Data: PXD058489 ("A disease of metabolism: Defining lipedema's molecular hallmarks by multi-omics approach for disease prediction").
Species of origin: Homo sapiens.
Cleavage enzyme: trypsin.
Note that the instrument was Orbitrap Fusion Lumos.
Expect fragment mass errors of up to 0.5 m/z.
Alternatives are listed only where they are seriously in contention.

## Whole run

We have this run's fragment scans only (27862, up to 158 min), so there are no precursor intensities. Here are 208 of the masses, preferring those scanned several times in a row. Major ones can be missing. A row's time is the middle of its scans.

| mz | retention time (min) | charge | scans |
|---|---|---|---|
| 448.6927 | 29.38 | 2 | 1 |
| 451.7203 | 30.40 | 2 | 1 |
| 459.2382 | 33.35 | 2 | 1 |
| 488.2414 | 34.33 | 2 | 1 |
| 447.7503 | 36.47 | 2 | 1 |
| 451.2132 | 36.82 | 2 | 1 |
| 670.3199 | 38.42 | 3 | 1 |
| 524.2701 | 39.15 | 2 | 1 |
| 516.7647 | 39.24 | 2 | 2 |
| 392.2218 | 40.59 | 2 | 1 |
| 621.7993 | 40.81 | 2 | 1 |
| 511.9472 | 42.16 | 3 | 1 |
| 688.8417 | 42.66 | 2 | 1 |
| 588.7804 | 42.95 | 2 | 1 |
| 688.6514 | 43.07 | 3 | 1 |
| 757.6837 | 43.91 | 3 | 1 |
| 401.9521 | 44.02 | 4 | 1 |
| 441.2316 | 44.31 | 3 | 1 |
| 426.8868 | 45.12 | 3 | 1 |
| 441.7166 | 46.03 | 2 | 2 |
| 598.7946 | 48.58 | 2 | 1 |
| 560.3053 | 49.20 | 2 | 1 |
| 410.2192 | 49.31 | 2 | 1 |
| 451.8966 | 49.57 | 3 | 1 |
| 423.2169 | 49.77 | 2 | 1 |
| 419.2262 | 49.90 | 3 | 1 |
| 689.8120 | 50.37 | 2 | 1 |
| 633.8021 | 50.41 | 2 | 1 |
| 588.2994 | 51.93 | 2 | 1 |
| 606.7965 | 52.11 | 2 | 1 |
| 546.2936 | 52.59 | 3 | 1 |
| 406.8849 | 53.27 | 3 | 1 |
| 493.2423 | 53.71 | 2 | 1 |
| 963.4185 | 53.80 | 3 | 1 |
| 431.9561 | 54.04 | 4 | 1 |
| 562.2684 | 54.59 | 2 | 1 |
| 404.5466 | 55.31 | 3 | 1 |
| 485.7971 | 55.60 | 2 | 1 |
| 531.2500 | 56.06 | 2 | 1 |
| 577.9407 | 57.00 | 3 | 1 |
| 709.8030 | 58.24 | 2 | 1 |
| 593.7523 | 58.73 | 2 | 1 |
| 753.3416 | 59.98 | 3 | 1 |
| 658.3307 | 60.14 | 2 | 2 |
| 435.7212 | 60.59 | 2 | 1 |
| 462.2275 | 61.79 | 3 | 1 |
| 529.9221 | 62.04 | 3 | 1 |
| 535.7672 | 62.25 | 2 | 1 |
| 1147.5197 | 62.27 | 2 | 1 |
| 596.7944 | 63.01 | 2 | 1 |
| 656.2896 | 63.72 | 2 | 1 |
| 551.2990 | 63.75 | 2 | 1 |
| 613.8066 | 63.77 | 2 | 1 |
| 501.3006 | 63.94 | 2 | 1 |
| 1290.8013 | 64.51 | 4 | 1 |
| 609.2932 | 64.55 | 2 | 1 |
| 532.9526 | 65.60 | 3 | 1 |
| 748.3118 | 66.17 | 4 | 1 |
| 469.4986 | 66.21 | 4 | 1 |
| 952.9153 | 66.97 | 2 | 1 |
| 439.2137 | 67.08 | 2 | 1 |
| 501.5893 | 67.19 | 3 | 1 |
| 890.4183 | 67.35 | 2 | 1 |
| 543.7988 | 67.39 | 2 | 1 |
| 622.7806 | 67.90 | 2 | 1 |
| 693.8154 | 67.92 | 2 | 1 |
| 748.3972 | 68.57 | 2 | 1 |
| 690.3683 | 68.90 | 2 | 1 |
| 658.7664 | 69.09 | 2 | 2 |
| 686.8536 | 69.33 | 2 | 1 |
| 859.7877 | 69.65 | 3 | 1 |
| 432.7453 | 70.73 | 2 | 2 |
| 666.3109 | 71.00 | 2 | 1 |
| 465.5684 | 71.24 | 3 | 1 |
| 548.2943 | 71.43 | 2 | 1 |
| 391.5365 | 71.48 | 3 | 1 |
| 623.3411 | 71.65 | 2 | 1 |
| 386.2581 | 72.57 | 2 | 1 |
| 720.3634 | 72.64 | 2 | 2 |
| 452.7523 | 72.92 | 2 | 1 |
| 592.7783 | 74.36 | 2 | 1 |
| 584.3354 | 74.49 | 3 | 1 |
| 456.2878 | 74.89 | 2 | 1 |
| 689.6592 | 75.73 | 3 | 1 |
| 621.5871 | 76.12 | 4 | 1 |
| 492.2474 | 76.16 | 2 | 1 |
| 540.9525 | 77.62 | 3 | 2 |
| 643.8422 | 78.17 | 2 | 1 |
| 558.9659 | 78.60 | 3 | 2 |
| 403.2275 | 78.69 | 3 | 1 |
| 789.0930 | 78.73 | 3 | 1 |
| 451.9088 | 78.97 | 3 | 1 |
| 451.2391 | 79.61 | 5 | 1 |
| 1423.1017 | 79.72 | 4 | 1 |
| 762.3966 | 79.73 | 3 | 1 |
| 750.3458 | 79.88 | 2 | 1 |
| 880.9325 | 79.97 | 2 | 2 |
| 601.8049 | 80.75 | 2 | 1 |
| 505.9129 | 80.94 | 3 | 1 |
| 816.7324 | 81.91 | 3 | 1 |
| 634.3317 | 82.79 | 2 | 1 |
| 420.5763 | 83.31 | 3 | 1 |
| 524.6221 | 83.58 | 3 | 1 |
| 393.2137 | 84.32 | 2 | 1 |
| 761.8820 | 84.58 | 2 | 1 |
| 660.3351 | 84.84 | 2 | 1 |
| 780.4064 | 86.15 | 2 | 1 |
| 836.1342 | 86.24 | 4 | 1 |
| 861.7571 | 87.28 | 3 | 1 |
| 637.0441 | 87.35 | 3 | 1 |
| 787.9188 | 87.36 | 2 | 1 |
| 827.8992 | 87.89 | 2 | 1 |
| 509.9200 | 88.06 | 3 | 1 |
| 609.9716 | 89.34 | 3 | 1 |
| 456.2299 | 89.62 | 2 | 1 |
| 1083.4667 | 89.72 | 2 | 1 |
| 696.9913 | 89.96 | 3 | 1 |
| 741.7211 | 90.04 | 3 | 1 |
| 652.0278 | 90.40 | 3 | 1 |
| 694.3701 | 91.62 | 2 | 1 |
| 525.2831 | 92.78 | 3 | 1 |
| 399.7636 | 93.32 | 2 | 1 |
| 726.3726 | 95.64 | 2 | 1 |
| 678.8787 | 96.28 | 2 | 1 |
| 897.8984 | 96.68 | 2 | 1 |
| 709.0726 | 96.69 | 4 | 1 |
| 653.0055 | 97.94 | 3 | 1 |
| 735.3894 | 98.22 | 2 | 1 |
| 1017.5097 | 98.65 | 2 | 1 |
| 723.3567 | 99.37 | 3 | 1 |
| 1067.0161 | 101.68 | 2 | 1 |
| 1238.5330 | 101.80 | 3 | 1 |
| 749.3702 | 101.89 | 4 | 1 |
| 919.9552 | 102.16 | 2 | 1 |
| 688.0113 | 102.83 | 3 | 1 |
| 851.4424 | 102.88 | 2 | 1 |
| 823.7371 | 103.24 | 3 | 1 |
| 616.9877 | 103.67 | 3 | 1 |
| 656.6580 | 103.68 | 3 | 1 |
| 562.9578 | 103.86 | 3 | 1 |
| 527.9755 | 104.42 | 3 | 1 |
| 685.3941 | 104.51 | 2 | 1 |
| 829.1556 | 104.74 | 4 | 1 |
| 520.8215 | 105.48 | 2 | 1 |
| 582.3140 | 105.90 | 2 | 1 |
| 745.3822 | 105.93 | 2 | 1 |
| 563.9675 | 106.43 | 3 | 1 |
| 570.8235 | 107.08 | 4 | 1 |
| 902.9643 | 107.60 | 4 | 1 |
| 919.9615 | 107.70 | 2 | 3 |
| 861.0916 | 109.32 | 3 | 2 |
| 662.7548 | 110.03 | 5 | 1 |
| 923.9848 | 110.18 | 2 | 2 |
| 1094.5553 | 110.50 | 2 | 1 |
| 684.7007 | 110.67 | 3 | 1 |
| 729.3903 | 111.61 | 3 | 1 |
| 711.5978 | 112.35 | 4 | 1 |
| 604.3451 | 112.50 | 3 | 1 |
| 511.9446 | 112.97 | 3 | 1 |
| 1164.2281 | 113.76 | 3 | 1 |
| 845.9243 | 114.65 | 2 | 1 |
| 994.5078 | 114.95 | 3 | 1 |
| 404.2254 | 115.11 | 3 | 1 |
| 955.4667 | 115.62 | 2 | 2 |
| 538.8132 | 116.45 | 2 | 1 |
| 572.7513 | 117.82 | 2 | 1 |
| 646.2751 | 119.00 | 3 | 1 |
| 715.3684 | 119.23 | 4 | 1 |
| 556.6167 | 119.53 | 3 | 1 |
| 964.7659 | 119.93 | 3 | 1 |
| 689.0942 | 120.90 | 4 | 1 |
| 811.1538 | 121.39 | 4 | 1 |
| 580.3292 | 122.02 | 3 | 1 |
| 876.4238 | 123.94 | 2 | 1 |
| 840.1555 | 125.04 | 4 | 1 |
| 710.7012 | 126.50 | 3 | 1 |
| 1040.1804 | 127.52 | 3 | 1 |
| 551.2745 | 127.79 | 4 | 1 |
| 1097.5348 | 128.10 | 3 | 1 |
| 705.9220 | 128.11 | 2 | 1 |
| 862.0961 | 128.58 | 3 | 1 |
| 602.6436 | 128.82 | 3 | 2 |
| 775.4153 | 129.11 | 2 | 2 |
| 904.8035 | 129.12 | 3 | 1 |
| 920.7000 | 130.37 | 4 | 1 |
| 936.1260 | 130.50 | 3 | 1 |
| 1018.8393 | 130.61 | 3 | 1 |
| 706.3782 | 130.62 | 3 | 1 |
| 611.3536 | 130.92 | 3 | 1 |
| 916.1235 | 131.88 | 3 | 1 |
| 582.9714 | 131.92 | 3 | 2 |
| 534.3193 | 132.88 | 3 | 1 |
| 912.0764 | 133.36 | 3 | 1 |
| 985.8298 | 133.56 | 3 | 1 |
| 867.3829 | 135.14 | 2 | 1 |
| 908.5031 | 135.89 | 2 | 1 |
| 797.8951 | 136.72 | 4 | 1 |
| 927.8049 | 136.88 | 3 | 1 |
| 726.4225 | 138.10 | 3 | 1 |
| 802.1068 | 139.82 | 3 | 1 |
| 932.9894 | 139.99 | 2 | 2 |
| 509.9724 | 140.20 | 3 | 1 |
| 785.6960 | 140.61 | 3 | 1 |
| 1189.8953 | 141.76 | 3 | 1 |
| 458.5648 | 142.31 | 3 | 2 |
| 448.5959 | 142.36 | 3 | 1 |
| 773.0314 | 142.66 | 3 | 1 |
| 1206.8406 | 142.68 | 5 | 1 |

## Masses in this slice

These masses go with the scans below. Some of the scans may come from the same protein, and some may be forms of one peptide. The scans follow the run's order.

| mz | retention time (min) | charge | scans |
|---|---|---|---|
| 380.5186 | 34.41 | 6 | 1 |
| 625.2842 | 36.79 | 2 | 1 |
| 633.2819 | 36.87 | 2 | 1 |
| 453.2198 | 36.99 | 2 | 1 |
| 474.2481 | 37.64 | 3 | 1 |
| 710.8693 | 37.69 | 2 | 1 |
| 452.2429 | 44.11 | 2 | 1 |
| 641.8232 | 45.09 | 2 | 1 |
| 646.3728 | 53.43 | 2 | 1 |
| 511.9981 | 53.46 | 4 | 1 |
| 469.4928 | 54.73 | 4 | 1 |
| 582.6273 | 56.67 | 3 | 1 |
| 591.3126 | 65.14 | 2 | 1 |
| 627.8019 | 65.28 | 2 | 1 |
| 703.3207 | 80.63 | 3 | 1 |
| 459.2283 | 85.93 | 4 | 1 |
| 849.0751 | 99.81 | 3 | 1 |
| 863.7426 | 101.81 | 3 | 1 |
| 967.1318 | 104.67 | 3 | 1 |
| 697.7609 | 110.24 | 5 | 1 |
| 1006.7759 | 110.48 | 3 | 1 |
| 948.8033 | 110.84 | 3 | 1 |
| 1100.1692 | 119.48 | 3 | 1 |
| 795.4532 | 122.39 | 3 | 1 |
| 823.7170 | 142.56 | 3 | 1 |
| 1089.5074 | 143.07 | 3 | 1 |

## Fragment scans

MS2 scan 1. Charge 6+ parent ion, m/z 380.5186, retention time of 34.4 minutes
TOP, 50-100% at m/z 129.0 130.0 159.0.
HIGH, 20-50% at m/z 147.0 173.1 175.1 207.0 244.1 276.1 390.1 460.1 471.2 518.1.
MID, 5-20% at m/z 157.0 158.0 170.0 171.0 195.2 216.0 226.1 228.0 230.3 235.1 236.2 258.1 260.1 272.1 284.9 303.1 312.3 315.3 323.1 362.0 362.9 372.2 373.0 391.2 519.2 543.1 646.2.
Fragment ions: nothing assigned
Best candidate: no peptide assigned

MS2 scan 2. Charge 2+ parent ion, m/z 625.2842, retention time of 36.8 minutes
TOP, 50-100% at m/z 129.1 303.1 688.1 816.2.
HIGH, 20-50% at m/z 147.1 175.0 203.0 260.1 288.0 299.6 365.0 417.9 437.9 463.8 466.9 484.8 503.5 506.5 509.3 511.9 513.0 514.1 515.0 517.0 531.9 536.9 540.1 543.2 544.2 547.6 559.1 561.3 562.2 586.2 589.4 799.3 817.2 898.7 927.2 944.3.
Fragment ions:
* 303.1 = y3
* 417.9 = y4
* 517.0 = y5
* 688.1 = y7
* 816.2 = y8
* 944.3 = y9
* 288.0 = b3-H2O
* 147.1 = a2
* 175.0 = y1 or b2
* 817.2 = y8+i
Best candidate: SSMQQGNVDGAR
Assignment confidence: 99%

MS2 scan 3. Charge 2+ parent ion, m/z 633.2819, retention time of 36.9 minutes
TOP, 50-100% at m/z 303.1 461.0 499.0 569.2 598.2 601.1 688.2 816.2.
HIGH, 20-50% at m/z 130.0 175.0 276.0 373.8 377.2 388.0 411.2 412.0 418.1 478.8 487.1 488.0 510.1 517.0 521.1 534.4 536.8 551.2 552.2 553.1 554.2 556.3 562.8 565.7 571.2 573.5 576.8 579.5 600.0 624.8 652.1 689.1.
Compared with scan 2, the neutral mass is about 16.00 Da heavier. The peaks in common include scan 2's y3, y4, y7 and y8.
Fragment ions:
* 175.0 = y1
* 303.1 = y3
* 418.1 = y4
* 688.2 = y7
* 816.2 = y8
* 689.1 = y7+i
Best candidate: SSM(+15.99)QQGNVDGAR
Assignment confidence: 99%

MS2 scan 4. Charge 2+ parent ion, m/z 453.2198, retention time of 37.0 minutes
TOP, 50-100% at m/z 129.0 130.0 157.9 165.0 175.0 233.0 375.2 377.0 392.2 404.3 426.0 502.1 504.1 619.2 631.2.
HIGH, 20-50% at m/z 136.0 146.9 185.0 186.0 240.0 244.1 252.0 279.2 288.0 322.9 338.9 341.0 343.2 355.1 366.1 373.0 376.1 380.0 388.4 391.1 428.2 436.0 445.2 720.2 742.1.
Fragment ions:
* 175.0 = y1
* 288.0 = y2
* 375.2 = y3
* 504.1 = y4
* 619.2 = y5
* 720.2 = y6
* 157.9 = a2
Best candidate: NATDESLR
Assignment confidence: 99%

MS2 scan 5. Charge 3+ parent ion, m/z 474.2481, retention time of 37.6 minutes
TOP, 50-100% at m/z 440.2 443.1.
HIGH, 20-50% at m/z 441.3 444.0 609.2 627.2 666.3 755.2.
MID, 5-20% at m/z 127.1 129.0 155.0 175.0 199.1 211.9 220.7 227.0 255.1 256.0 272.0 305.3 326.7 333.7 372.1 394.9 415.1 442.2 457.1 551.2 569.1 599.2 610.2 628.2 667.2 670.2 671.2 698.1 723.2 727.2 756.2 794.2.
Fragment ions:
* 175.0 = y1
* 272.0 = y2
* 440.2 = y4
* 220.7 = y4^2
* 569.1 = y5
* 666.3 = y6
* 333.7 = y6^2
* 723.2 = y7
* 794.2 = y8
* 372.1 = b4
* 443.1 = b5
* 627.2 = b7
* 698.1 = b8
* 755.2 = b9
* 255.1 = y2-NH3
* 609.2 = b7-H2O
* 305.3 = b7-H2O^2
* 129.0 = a1
* 415.1 = a5
* 444.0 = b5+i
* 610.2 = b7-H2O+i
* 628.2 = b7+i
* 756.2 = b9+i
Best candidate: RASGAPSAGPEPAPR
Assignment confidence: 99%

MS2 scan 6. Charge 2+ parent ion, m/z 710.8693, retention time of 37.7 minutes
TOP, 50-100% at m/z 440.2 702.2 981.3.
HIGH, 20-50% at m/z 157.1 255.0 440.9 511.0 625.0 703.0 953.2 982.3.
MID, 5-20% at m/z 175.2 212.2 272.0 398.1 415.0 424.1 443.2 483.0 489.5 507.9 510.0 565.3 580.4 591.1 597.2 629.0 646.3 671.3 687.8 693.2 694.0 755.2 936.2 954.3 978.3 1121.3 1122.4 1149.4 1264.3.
The same neutral mass as scan 5, in a different charge state and at about the same time. The peaks in common include scan 5's b5, b9, y2 and y4.
Fragment ions:
* 272.0 = y2
* 440.2 = y4
* 398.1 = y8^2
* 978.3 = y10
* 597.2 = y13^2
* 443.2 = b5
* 755.2 = b9
* 981.3 = b11
* 1149.4 = b13
* 157.1 = y1-H2O
* 255.0 = y2-NH3
* 702.2 = precursor-H2O^2
* 982.3 = b11+i
Best candidate: RASGAPSAGPEPAPR
Assignment confidence: 99%

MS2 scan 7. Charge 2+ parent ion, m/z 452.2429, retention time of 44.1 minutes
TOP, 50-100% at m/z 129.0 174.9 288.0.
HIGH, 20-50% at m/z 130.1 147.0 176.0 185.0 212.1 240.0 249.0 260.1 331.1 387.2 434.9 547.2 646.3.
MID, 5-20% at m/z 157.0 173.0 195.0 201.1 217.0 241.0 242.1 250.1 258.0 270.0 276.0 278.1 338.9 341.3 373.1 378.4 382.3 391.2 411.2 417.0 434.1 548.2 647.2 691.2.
Fragment ions:
* 147.0 = y1
* 260.1 = y2
* 331.1 = y3
* 547.2 = y5
* 646.3 = y6
* 258.0 = b2
* 129.0 = y1-H2O
* 240.0 = b2-H2O
* 548.2 = y5+i
* 647.2 = y6+i
Best candidate: EQVSEAIK
Assignment confidence: 99%

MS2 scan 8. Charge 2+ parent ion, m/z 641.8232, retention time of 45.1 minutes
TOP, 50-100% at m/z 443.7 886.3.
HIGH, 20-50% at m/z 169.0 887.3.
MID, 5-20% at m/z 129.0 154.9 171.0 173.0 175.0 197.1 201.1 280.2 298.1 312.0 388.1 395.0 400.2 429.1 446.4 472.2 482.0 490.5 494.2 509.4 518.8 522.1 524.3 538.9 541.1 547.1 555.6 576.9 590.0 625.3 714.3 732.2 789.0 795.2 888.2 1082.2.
Fragment ions:
* 175.0 = y1
* 446.4 = y4
* 547.1 = y5
* 732.2 = y7
* 789.0 = y8
* 395.0 = y8^2
* 886.3 = y9
* 443.7 = y9^2
* 201.1 = b2
* 298.1 = b3
* 494.2 = b5
* 429.1 = y4-NH3
* 714.3 = y7-H2O
* 280.2 = b3-H2O
* 590.0 = b7-H2O
* 173.0 = a2
* 887.3 = y9+i
Best candidate: AEPVPGGQTSSPR
Assignment confidence: 99%

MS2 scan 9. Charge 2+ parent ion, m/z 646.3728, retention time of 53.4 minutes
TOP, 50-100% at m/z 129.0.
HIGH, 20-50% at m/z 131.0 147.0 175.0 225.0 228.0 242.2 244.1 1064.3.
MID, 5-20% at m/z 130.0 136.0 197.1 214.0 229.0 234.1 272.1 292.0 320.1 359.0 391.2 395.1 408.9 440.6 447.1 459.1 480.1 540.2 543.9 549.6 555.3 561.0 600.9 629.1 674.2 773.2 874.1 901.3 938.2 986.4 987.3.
Fragment ions:
* 147.0 = y1
* 234.1 = y2
* 447.1 = y4
* 561.0 = y5
* 674.2 = y6
* 773.2 = y7
* 901.3 = y8
* 1064.3 = y9
* 228.0 = b2
* 391.2 = b3
* 129.0 = y1-H2O
* 136.0 = immonium Y
Best candidate: VKYQVINNVSK
Assignment confidence: 99%

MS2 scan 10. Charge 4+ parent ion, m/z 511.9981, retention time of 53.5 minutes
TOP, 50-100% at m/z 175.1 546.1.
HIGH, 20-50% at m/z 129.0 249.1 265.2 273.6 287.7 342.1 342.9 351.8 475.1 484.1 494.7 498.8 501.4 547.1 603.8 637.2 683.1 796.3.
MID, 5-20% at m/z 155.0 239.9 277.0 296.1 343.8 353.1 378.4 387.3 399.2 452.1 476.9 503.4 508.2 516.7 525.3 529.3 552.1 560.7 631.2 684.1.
Fragment ions:
* 175.1 = y1
* 475.1 = y4
* 546.1 = y5
* 273.6 = y5^2
* 683.1 = y6
* 342.1 = y6^2
* 796.3 = y7
* 498.8 = y9^2
* 287.7 = b4^2
* 351.8 = b5^2
* 387.3 = b6^2
* 525.3 = b8^2
* 560.7 = b9^2
* 547.1 = y5+i
* 684.1 = y6+i
Best candidate: HQK(+43.01)HQAFEAELHANADR
Assignment confidence: 50%
Also possible: (+43.01)-HQKHQAFEAELHANADR (30%)

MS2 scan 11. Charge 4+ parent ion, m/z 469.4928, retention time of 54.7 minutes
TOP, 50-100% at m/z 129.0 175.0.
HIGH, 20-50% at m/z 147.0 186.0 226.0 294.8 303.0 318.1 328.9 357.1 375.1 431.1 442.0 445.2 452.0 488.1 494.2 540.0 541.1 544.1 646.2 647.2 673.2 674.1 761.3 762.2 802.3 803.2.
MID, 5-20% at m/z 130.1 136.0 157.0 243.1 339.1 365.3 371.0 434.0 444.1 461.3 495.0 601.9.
Fragment ions:
* 175.0 = y1
* 303.0 = y2
* 431.1 = y3
* 544.1 = y4
* 673.2 = y5
* 802.3 = y6
* 494.2 = y8^2
* 444.1 = b4
* 674.1 = b6
* 601.9 = b11^2
* 157.0 = y1-H2O
* 803.2 = y6+i
Best candidate: KLSDDN(+0.98)TIGKEEIQQR
Assignment confidence: 85%

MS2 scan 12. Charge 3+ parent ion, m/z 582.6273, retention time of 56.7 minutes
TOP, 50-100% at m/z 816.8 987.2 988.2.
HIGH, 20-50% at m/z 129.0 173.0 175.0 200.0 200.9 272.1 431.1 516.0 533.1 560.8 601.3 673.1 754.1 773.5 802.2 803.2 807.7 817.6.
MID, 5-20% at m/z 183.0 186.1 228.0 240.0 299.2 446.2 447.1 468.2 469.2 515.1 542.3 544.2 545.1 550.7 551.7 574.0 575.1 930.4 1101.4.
Against scan 11, this peptide measures about 129.08 Da lighter. Recurring here: that scan's y1, y3, y4, y5 and y6.
Fragment ions:
* 175.0 = y1
* 431.1 = y3
* 544.2 = y4
* 673.1 = y5
* 802.2 = y6
* 930.4 = y7
* 987.2 = y8
* 550.7 = y9^2
* 601.3 = y10^2
* 773.5 = y13^2
* 516.0 = y13^3
* 816.8 = y14^2
* 200.9 = b2
* 807.7 = y14-H2O^2
* 183.0 = b2-H2O
* 173.0 = a2
* 803.2 = y6+i
* 988.2 = y8+i
Best candidate: LSDDNTIGKEEIQQR
Assignment confidence: 99%

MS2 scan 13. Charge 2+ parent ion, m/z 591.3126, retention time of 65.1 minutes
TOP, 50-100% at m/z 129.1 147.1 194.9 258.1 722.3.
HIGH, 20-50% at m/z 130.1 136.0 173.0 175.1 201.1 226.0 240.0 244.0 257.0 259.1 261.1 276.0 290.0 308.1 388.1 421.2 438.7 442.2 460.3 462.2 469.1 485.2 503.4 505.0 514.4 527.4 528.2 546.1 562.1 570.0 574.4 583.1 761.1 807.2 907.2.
Fragment ions:
* 147.1 = y1
* 276.0 = y2
* 460.3 = y4
* 194.9 = b2
* 308.1 = b3
* 421.2 = b4
* 722.3 = b7
* 129.1 = y1-H2O
* 442.2 = y4-H2O
* 485.2 = y9-H2O^2
* 290.0 = b3-H2O
Best candidate: HGLIGEDLAEK
Assignment confidence: 99%

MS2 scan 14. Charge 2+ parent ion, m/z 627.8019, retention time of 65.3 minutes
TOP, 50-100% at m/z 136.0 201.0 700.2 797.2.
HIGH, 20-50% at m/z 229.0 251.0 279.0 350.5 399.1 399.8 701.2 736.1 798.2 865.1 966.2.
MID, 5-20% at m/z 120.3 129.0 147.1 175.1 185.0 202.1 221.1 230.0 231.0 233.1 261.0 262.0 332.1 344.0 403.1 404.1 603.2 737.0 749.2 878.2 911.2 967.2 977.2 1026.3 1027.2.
Fragment ions:
* 175.1 = y1
* 403.1 = y3
* 603.2 = y5
* 700.2 = y6
* 350.5 = y6^2
* 797.2 = y7
* 399.1 = y7^2
* 911.2 = y8
* 1026.3 = y9
* 229.0 = b2
* 344.0 = b3
* 201.0 = a2
* 701.2 = y6+i
* 798.2 = y7+i
* 1027.2 = y9+i
Best candidate: DIDNPPAEVER
Assignment confidence: 99%

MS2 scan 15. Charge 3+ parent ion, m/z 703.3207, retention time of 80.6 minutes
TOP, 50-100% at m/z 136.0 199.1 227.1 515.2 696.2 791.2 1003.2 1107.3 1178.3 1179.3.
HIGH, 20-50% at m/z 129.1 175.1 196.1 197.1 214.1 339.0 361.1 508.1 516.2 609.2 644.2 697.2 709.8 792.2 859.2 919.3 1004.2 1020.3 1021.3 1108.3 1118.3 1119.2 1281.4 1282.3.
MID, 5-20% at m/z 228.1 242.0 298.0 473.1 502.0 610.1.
Fragment ions: nothing assigned
Best candidate: none found

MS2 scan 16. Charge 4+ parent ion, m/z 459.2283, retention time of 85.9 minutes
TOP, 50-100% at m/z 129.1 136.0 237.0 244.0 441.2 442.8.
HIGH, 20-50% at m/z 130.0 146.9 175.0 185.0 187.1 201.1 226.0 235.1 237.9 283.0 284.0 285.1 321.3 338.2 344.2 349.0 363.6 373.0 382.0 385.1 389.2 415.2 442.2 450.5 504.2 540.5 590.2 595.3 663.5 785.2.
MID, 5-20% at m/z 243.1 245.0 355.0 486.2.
Fragment ions: nothing assigned
Best candidate: no peptide assigned

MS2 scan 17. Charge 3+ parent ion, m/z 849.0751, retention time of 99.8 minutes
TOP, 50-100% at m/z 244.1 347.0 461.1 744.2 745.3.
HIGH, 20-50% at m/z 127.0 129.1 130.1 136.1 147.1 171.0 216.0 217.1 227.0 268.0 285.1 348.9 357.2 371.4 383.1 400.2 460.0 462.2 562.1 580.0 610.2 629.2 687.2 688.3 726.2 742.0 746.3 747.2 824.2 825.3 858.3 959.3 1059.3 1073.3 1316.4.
Fragment ions:
* 147.1 = y1
* 461.1 = y4
* 562.1 = y5
* 824.2 = y7
* 1073.3 = y20^2
* 285.1 = b2
* 400.2 = b3
* 129.1 = y1-H2O
* 268.0 = b2-NH3
* 383.1 = b3-NH3
* 610.2 = b5-NH3
Best candidate: LK(+43.01)DLNSQADSLM(+15.99)TSSAFDTSQVK
Assignment confidence: 25%
Also possible: (+43.01)-LKDLNSQADSLM(+15.99)TSSAFDTSQVK (10%)

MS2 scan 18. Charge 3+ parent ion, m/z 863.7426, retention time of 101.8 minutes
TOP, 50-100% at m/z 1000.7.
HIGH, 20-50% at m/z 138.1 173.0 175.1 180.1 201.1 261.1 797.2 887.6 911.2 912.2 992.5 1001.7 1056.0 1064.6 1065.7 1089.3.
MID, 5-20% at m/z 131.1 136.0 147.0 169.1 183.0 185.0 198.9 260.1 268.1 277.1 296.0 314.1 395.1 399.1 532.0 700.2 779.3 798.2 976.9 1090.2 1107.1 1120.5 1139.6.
Relative to scan 14, this peptide measures about 1334.62 Da heavier. The peaks in common include scan 14's y1, y6, y7, y7^2 and y8.
Fragment ions:
* 175.1 = y1
* 532.0 = y4
* 700.2 = y6
* 797.2 = y7
* 399.1 = y7^2
* 911.2 = y8
* 1139.6 = y10
* 1000.7 = y17^2
* 201.1 = b2
* 314.1 = b3
* 1056.0 = y18-H2O^2
* 183.0 = b2-H2O
* 173.0 = a2
* 779.3 = y13^2 or y7-H2O
* 887.6 = y15^2 or b15-H2O^2
Best candidate: LSLM(+15.99)EPESEFRDIDNPPAEVER
Assignment confidence: 99%

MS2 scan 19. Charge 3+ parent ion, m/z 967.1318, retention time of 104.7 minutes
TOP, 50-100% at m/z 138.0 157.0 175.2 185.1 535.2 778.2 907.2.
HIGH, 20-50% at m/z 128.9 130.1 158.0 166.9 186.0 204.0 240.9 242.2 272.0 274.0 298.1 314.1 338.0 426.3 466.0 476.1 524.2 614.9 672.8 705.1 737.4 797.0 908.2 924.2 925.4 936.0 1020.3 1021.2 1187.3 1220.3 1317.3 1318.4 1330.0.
Fragment ions:
* 535.2 = y5
* 778.2 = y8
* 907.2 = y9
* 1020.3 = y10
* 1220.3 = y12
* 1317.3 = y13
* 185.1 = b2
* 314.1 = b3
* 924.2 = b9
* 166.9 = b2-H2O
* 157.0 = a2 or y1-H2O
* 175.2 = y1 or y3^2
* 908.2 = y9+i
* 925.4 = b9+i
* 1318.4 = y13+i
Best candidate: ALEMTGIHAPESSQEPSLLEGADSVSSR selected as M+1
Assignment confidence: 90%

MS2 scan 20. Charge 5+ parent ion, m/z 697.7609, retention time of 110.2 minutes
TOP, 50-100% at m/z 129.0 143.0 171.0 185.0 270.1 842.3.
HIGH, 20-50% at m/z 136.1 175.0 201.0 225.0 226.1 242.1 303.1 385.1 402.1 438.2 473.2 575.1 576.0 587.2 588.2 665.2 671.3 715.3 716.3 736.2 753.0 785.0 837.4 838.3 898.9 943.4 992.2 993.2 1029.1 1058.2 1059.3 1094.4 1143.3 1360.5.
Fragment ions:
* 175.0 = y1
* 303.1 = y2
* 402.1 = y3
* 473.2 = y4
* 587.2 = y5
* 715.3 = y6
* 943.4 = y8
* 1058.2 = y9
* 1360.5 = y12
* 785.0 = y14^2
* 898.9 = y16^2
* 1029.1 = y18^2
* 1143.3 = y20^2
* 837.4 = y22^3
* 992.2 = y26^3
* 171.0 = b2
* 270.1 = b3
* 385.1 = y3-NH3
* 143.0 = a2
* 242.1 = a3
* 842.3 = y15^2 or b8-H2O
* 1059.3 = y9+i
Best candidate: VAVIQFSDDPKVEFLLN(+0.98)AHSSKDEVQNAVQR
Assignment confidence: 95%

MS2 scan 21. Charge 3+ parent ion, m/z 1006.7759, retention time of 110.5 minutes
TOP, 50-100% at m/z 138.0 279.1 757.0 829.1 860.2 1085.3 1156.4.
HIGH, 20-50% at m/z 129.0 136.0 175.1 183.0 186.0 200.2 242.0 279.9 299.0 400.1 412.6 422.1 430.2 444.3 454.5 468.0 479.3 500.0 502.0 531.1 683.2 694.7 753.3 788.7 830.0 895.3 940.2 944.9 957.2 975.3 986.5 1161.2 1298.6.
Fragment ions: nothing assigned
Best candidate: unidentified

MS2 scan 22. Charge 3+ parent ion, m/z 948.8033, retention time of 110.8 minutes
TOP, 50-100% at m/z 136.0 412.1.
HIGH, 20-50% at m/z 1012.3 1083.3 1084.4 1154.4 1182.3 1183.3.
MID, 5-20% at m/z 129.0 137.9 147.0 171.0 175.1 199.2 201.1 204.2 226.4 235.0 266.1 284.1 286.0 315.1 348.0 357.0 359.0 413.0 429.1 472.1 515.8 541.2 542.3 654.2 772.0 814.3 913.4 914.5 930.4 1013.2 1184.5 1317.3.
Fragment ions:
* 147.0 = y1
* 315.1 = y3
* 412.1 = y4
* 541.2 = y5
* 913.4 = y9
* 1012.3 = b8
* 1182.3 = b10
* 129.0 = y1-H2O
* 201.1 = y2-NH3
* 1154.4 = a10
* 542.3 = b9^2 or y11^2
* 1083.3 = b9 or y11
* 136.0 = immonium Y
* 413.0 = y4+i
* 914.5 = y9+i
* 1013.2 = b8+i
Best candidate: FYDRSDIDAVYVTTN(+0.98)GIIATSEPPAK
Assignment confidence: 30%

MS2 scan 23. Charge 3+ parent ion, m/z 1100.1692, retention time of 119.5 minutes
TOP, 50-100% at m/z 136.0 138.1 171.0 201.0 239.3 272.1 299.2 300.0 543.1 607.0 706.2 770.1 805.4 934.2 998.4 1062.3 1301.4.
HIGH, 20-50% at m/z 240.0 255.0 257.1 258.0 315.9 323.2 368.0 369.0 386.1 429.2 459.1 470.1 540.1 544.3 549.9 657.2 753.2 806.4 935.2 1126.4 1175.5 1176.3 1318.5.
Fragment ions:
* 272.1 = y2
* 549.9 = y4
* 607.0 = y5
* 770.1 = y6
* 998.4 = y8
* 1126.4 = y9
* 171.0 = b2
* 300.0 = b3
* 657.2 = b6
* 136.0 = immonium Y
Best candidate: VAEDLESEGLM(+15.99)AEEVQAVQQQEVYGMM(+15.99)PR
Assignment confidence: 45%
Also possible: VAEDLESEGLM(+15.99)AEEVQAVQQQEVYGM(+15.99)MPR (40%)

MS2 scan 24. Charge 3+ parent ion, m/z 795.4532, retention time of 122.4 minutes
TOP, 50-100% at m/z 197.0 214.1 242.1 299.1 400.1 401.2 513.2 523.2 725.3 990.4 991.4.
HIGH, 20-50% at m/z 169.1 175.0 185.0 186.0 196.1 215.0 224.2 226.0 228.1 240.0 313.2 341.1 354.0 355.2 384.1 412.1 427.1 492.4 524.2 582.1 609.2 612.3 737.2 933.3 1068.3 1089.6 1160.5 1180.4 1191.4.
Fragment ions:
* 175.0 = y1
* 400.1 = y4
* 513.2 = y5
* 612.3 = y6
* 725.3 = y7
* 933.3 = y9
* 990.4 = y10
* 1089.6 = y11
* 1160.5 = y12
* 242.1 = b2
* 224.2 = b2-H2O
* 523.2 = b5-H2O
* 214.1 = a2
* 1068.3 = b21-H2O^2 or b21-NH3^2
* 524.2 = b5-H2O+i
* 991.4 = y10+i
Best candidate: QLIN(+0.98)ALQINNTAVGHALVLPAGR
Assignment confidence: 30%

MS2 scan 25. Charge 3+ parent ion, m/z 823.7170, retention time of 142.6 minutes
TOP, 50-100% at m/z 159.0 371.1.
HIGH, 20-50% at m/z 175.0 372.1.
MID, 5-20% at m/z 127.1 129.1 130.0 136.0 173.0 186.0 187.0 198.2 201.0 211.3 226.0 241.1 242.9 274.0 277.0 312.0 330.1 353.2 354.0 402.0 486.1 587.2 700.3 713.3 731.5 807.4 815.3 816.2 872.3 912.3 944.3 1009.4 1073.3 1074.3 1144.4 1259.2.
Fragment ions:
* 175.0 = y1
* 274.0 = y2
* 371.1 = y3
* 186.0 = y3^2
* 486.1 = y4
* 587.2 = y5
* 700.3 = y6
* 815.3 = y7
* 944.3 = y8
* 1073.3 = y9
* 1144.4 = y10
* 242.9 = b2
* 330.1 = b3
* 201.0 = b4^2
* 353.2 = y3-H2O
* 354.0 = y3-NH3
* 226.0 = b2-NH3
* 312.0 = b3-H2O
* 159.0 = immonium W
* 372.1 = y3+i
* 816.2 = y7+i
* 1074.3 = y9+i
Best candidate: (+43.01)-KASAFNSWFENAEEDLTDPVR
Assignment confidence: 65%
Also possible: K(+43.01)ASAFNSWFENAEEDLTDPVR (25%)

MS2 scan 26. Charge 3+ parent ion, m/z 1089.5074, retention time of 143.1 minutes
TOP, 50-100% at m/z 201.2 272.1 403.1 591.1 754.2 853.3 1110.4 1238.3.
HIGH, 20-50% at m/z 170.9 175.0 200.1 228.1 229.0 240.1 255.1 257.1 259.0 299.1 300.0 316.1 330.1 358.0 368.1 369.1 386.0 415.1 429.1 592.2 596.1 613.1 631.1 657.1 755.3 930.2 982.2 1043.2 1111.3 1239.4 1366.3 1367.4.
Fragment ions:
* 175.0 = y1
* 272.1 = y2
* 403.1 = y3
* 591.1 = y5
* 754.2 = y6
* 853.3 = y7
* 982.2 = y8
* 1110.4 = y9
* 1238.3 = y10
* 170.9 = b2
* 415.1 = b4
* 657.1 = b6
* 930.2 = b9
* 1043.2 = b10
* 386.0 = y3-NH3
* 592.2 = y5+i
* 755.3 = y6+i
* 1111.3 = y9+i
* 1239.4 = y10+i
Best candidate: VAEDLESEGLMAEEVQAVQQQEVYGMMPR
Assignment confidence: 99%

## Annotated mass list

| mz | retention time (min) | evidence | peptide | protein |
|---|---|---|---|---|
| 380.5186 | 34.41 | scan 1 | unknown | - |
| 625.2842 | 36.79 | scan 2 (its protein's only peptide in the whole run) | SSMQQGNVDGAR | TRARG1 (rests on one peptide) |
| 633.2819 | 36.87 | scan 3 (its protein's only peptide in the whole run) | SSM(+15.99)QQGNVDGAR | TRARG1 (rests on one peptide) |
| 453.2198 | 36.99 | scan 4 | NATDESLR | GPAM |
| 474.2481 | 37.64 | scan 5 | RASGAPSAGPEPAPR | PLIN1 |
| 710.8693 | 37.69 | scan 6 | RASGAPSAGPEPAPR | PLIN1 |
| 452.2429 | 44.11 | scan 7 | EQVSEAIK | MACF1 |
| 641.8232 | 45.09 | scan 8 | AEPVPGGQTSSPR | PDZD2 |
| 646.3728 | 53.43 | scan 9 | VKYQVINNVSK | ANO6 |
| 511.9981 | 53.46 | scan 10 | HQK(+43.01)HQAFEAELHANADR (only a guess) | SPTAN1, if the peptide is right |
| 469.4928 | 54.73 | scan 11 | KLSDDN(+0.98)TIGKEEIQQR | SPTAN1 |
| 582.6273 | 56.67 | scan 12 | LSDDNTIGKEEIQQR | SPTAN1 |
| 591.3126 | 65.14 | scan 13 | HGLIGEDLAEK | MACF1 |
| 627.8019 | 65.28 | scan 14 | DIDNPPAEVER | PLIN1 |
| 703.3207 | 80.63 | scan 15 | unknown | - |
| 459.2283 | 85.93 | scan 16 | unknown | - |
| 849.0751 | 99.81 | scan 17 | LK(+43.01)DLNSQADSLM(+15.99)TSSAFDTSQVK (only a guess) | SPTAN1, if the peptide is right |
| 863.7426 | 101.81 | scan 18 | LSLM(+15.99)EPESEFRDIDNPPAEVER | PLIN1 |
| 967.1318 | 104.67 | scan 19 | ALEMTGIHAPESSQEPSLLEGADSVSSR selected as M+1 | PDZD2 |
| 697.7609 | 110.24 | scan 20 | VAVIQFSDDPKVEFLLN(+0.98)AHSSKDEVQNAVQR | COL6A3 |
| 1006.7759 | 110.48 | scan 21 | unknown | - |
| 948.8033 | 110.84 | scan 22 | FYDRSDIDAVYVTTN(+0.98)GIIATSEPPAK (only a guess) | NID1, if the peptide is right |
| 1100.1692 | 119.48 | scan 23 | VAEDLESEGLM(+15.99)AEEVQAVQQQEVYGMM(+15.99)PR (site uncertain) | SPTAN1 |
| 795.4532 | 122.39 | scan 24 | QLIN(+0.98)ALQINNTAVGHALVLPAGR (only a guess) | COL6A3, if the peptide is right |
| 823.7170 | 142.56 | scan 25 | (+43.01)-KASAFNSWFENAEEDLTDPVR (site uncertain) | SPTAN1 |
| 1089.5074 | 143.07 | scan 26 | VAEDLESEGLMAEEVQAVQQQEVYGMMPR | SPTAN1 |

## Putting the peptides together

- Scans 5, 6, 14 and 18: 3 peptides of Perilipin-1 (PLIN1, O60240). These scans cover residues 407-428 and 434-448 of its 522 residues.
- Scans 7 and 13: 2 peptides of Microtubule-actin cross-linking factor 1, isoforms 1/2/3/4/5 (MACF1, Q9UPN3). These scans cover residues 1479-1486 and 2529-2539 of its 7388 residues.
- Scans 8 and 19: 2 peptides of PDZ domain-containing protein 2 (PDZD2, O15018). These scans cover residues 1361-1388 and 1472-1484 of its 2839 residues.
- Scans 11, 12, 23, 25 and 26: 4 peptides of Spectrin alpha chain, non-erythrocytic 1 (SPTAN1, Q13813). These scans cover residues 1153-1181, 1829-1844 and 2099-2119 of its 2472 residues. Scans 10 and 17 may belong here too.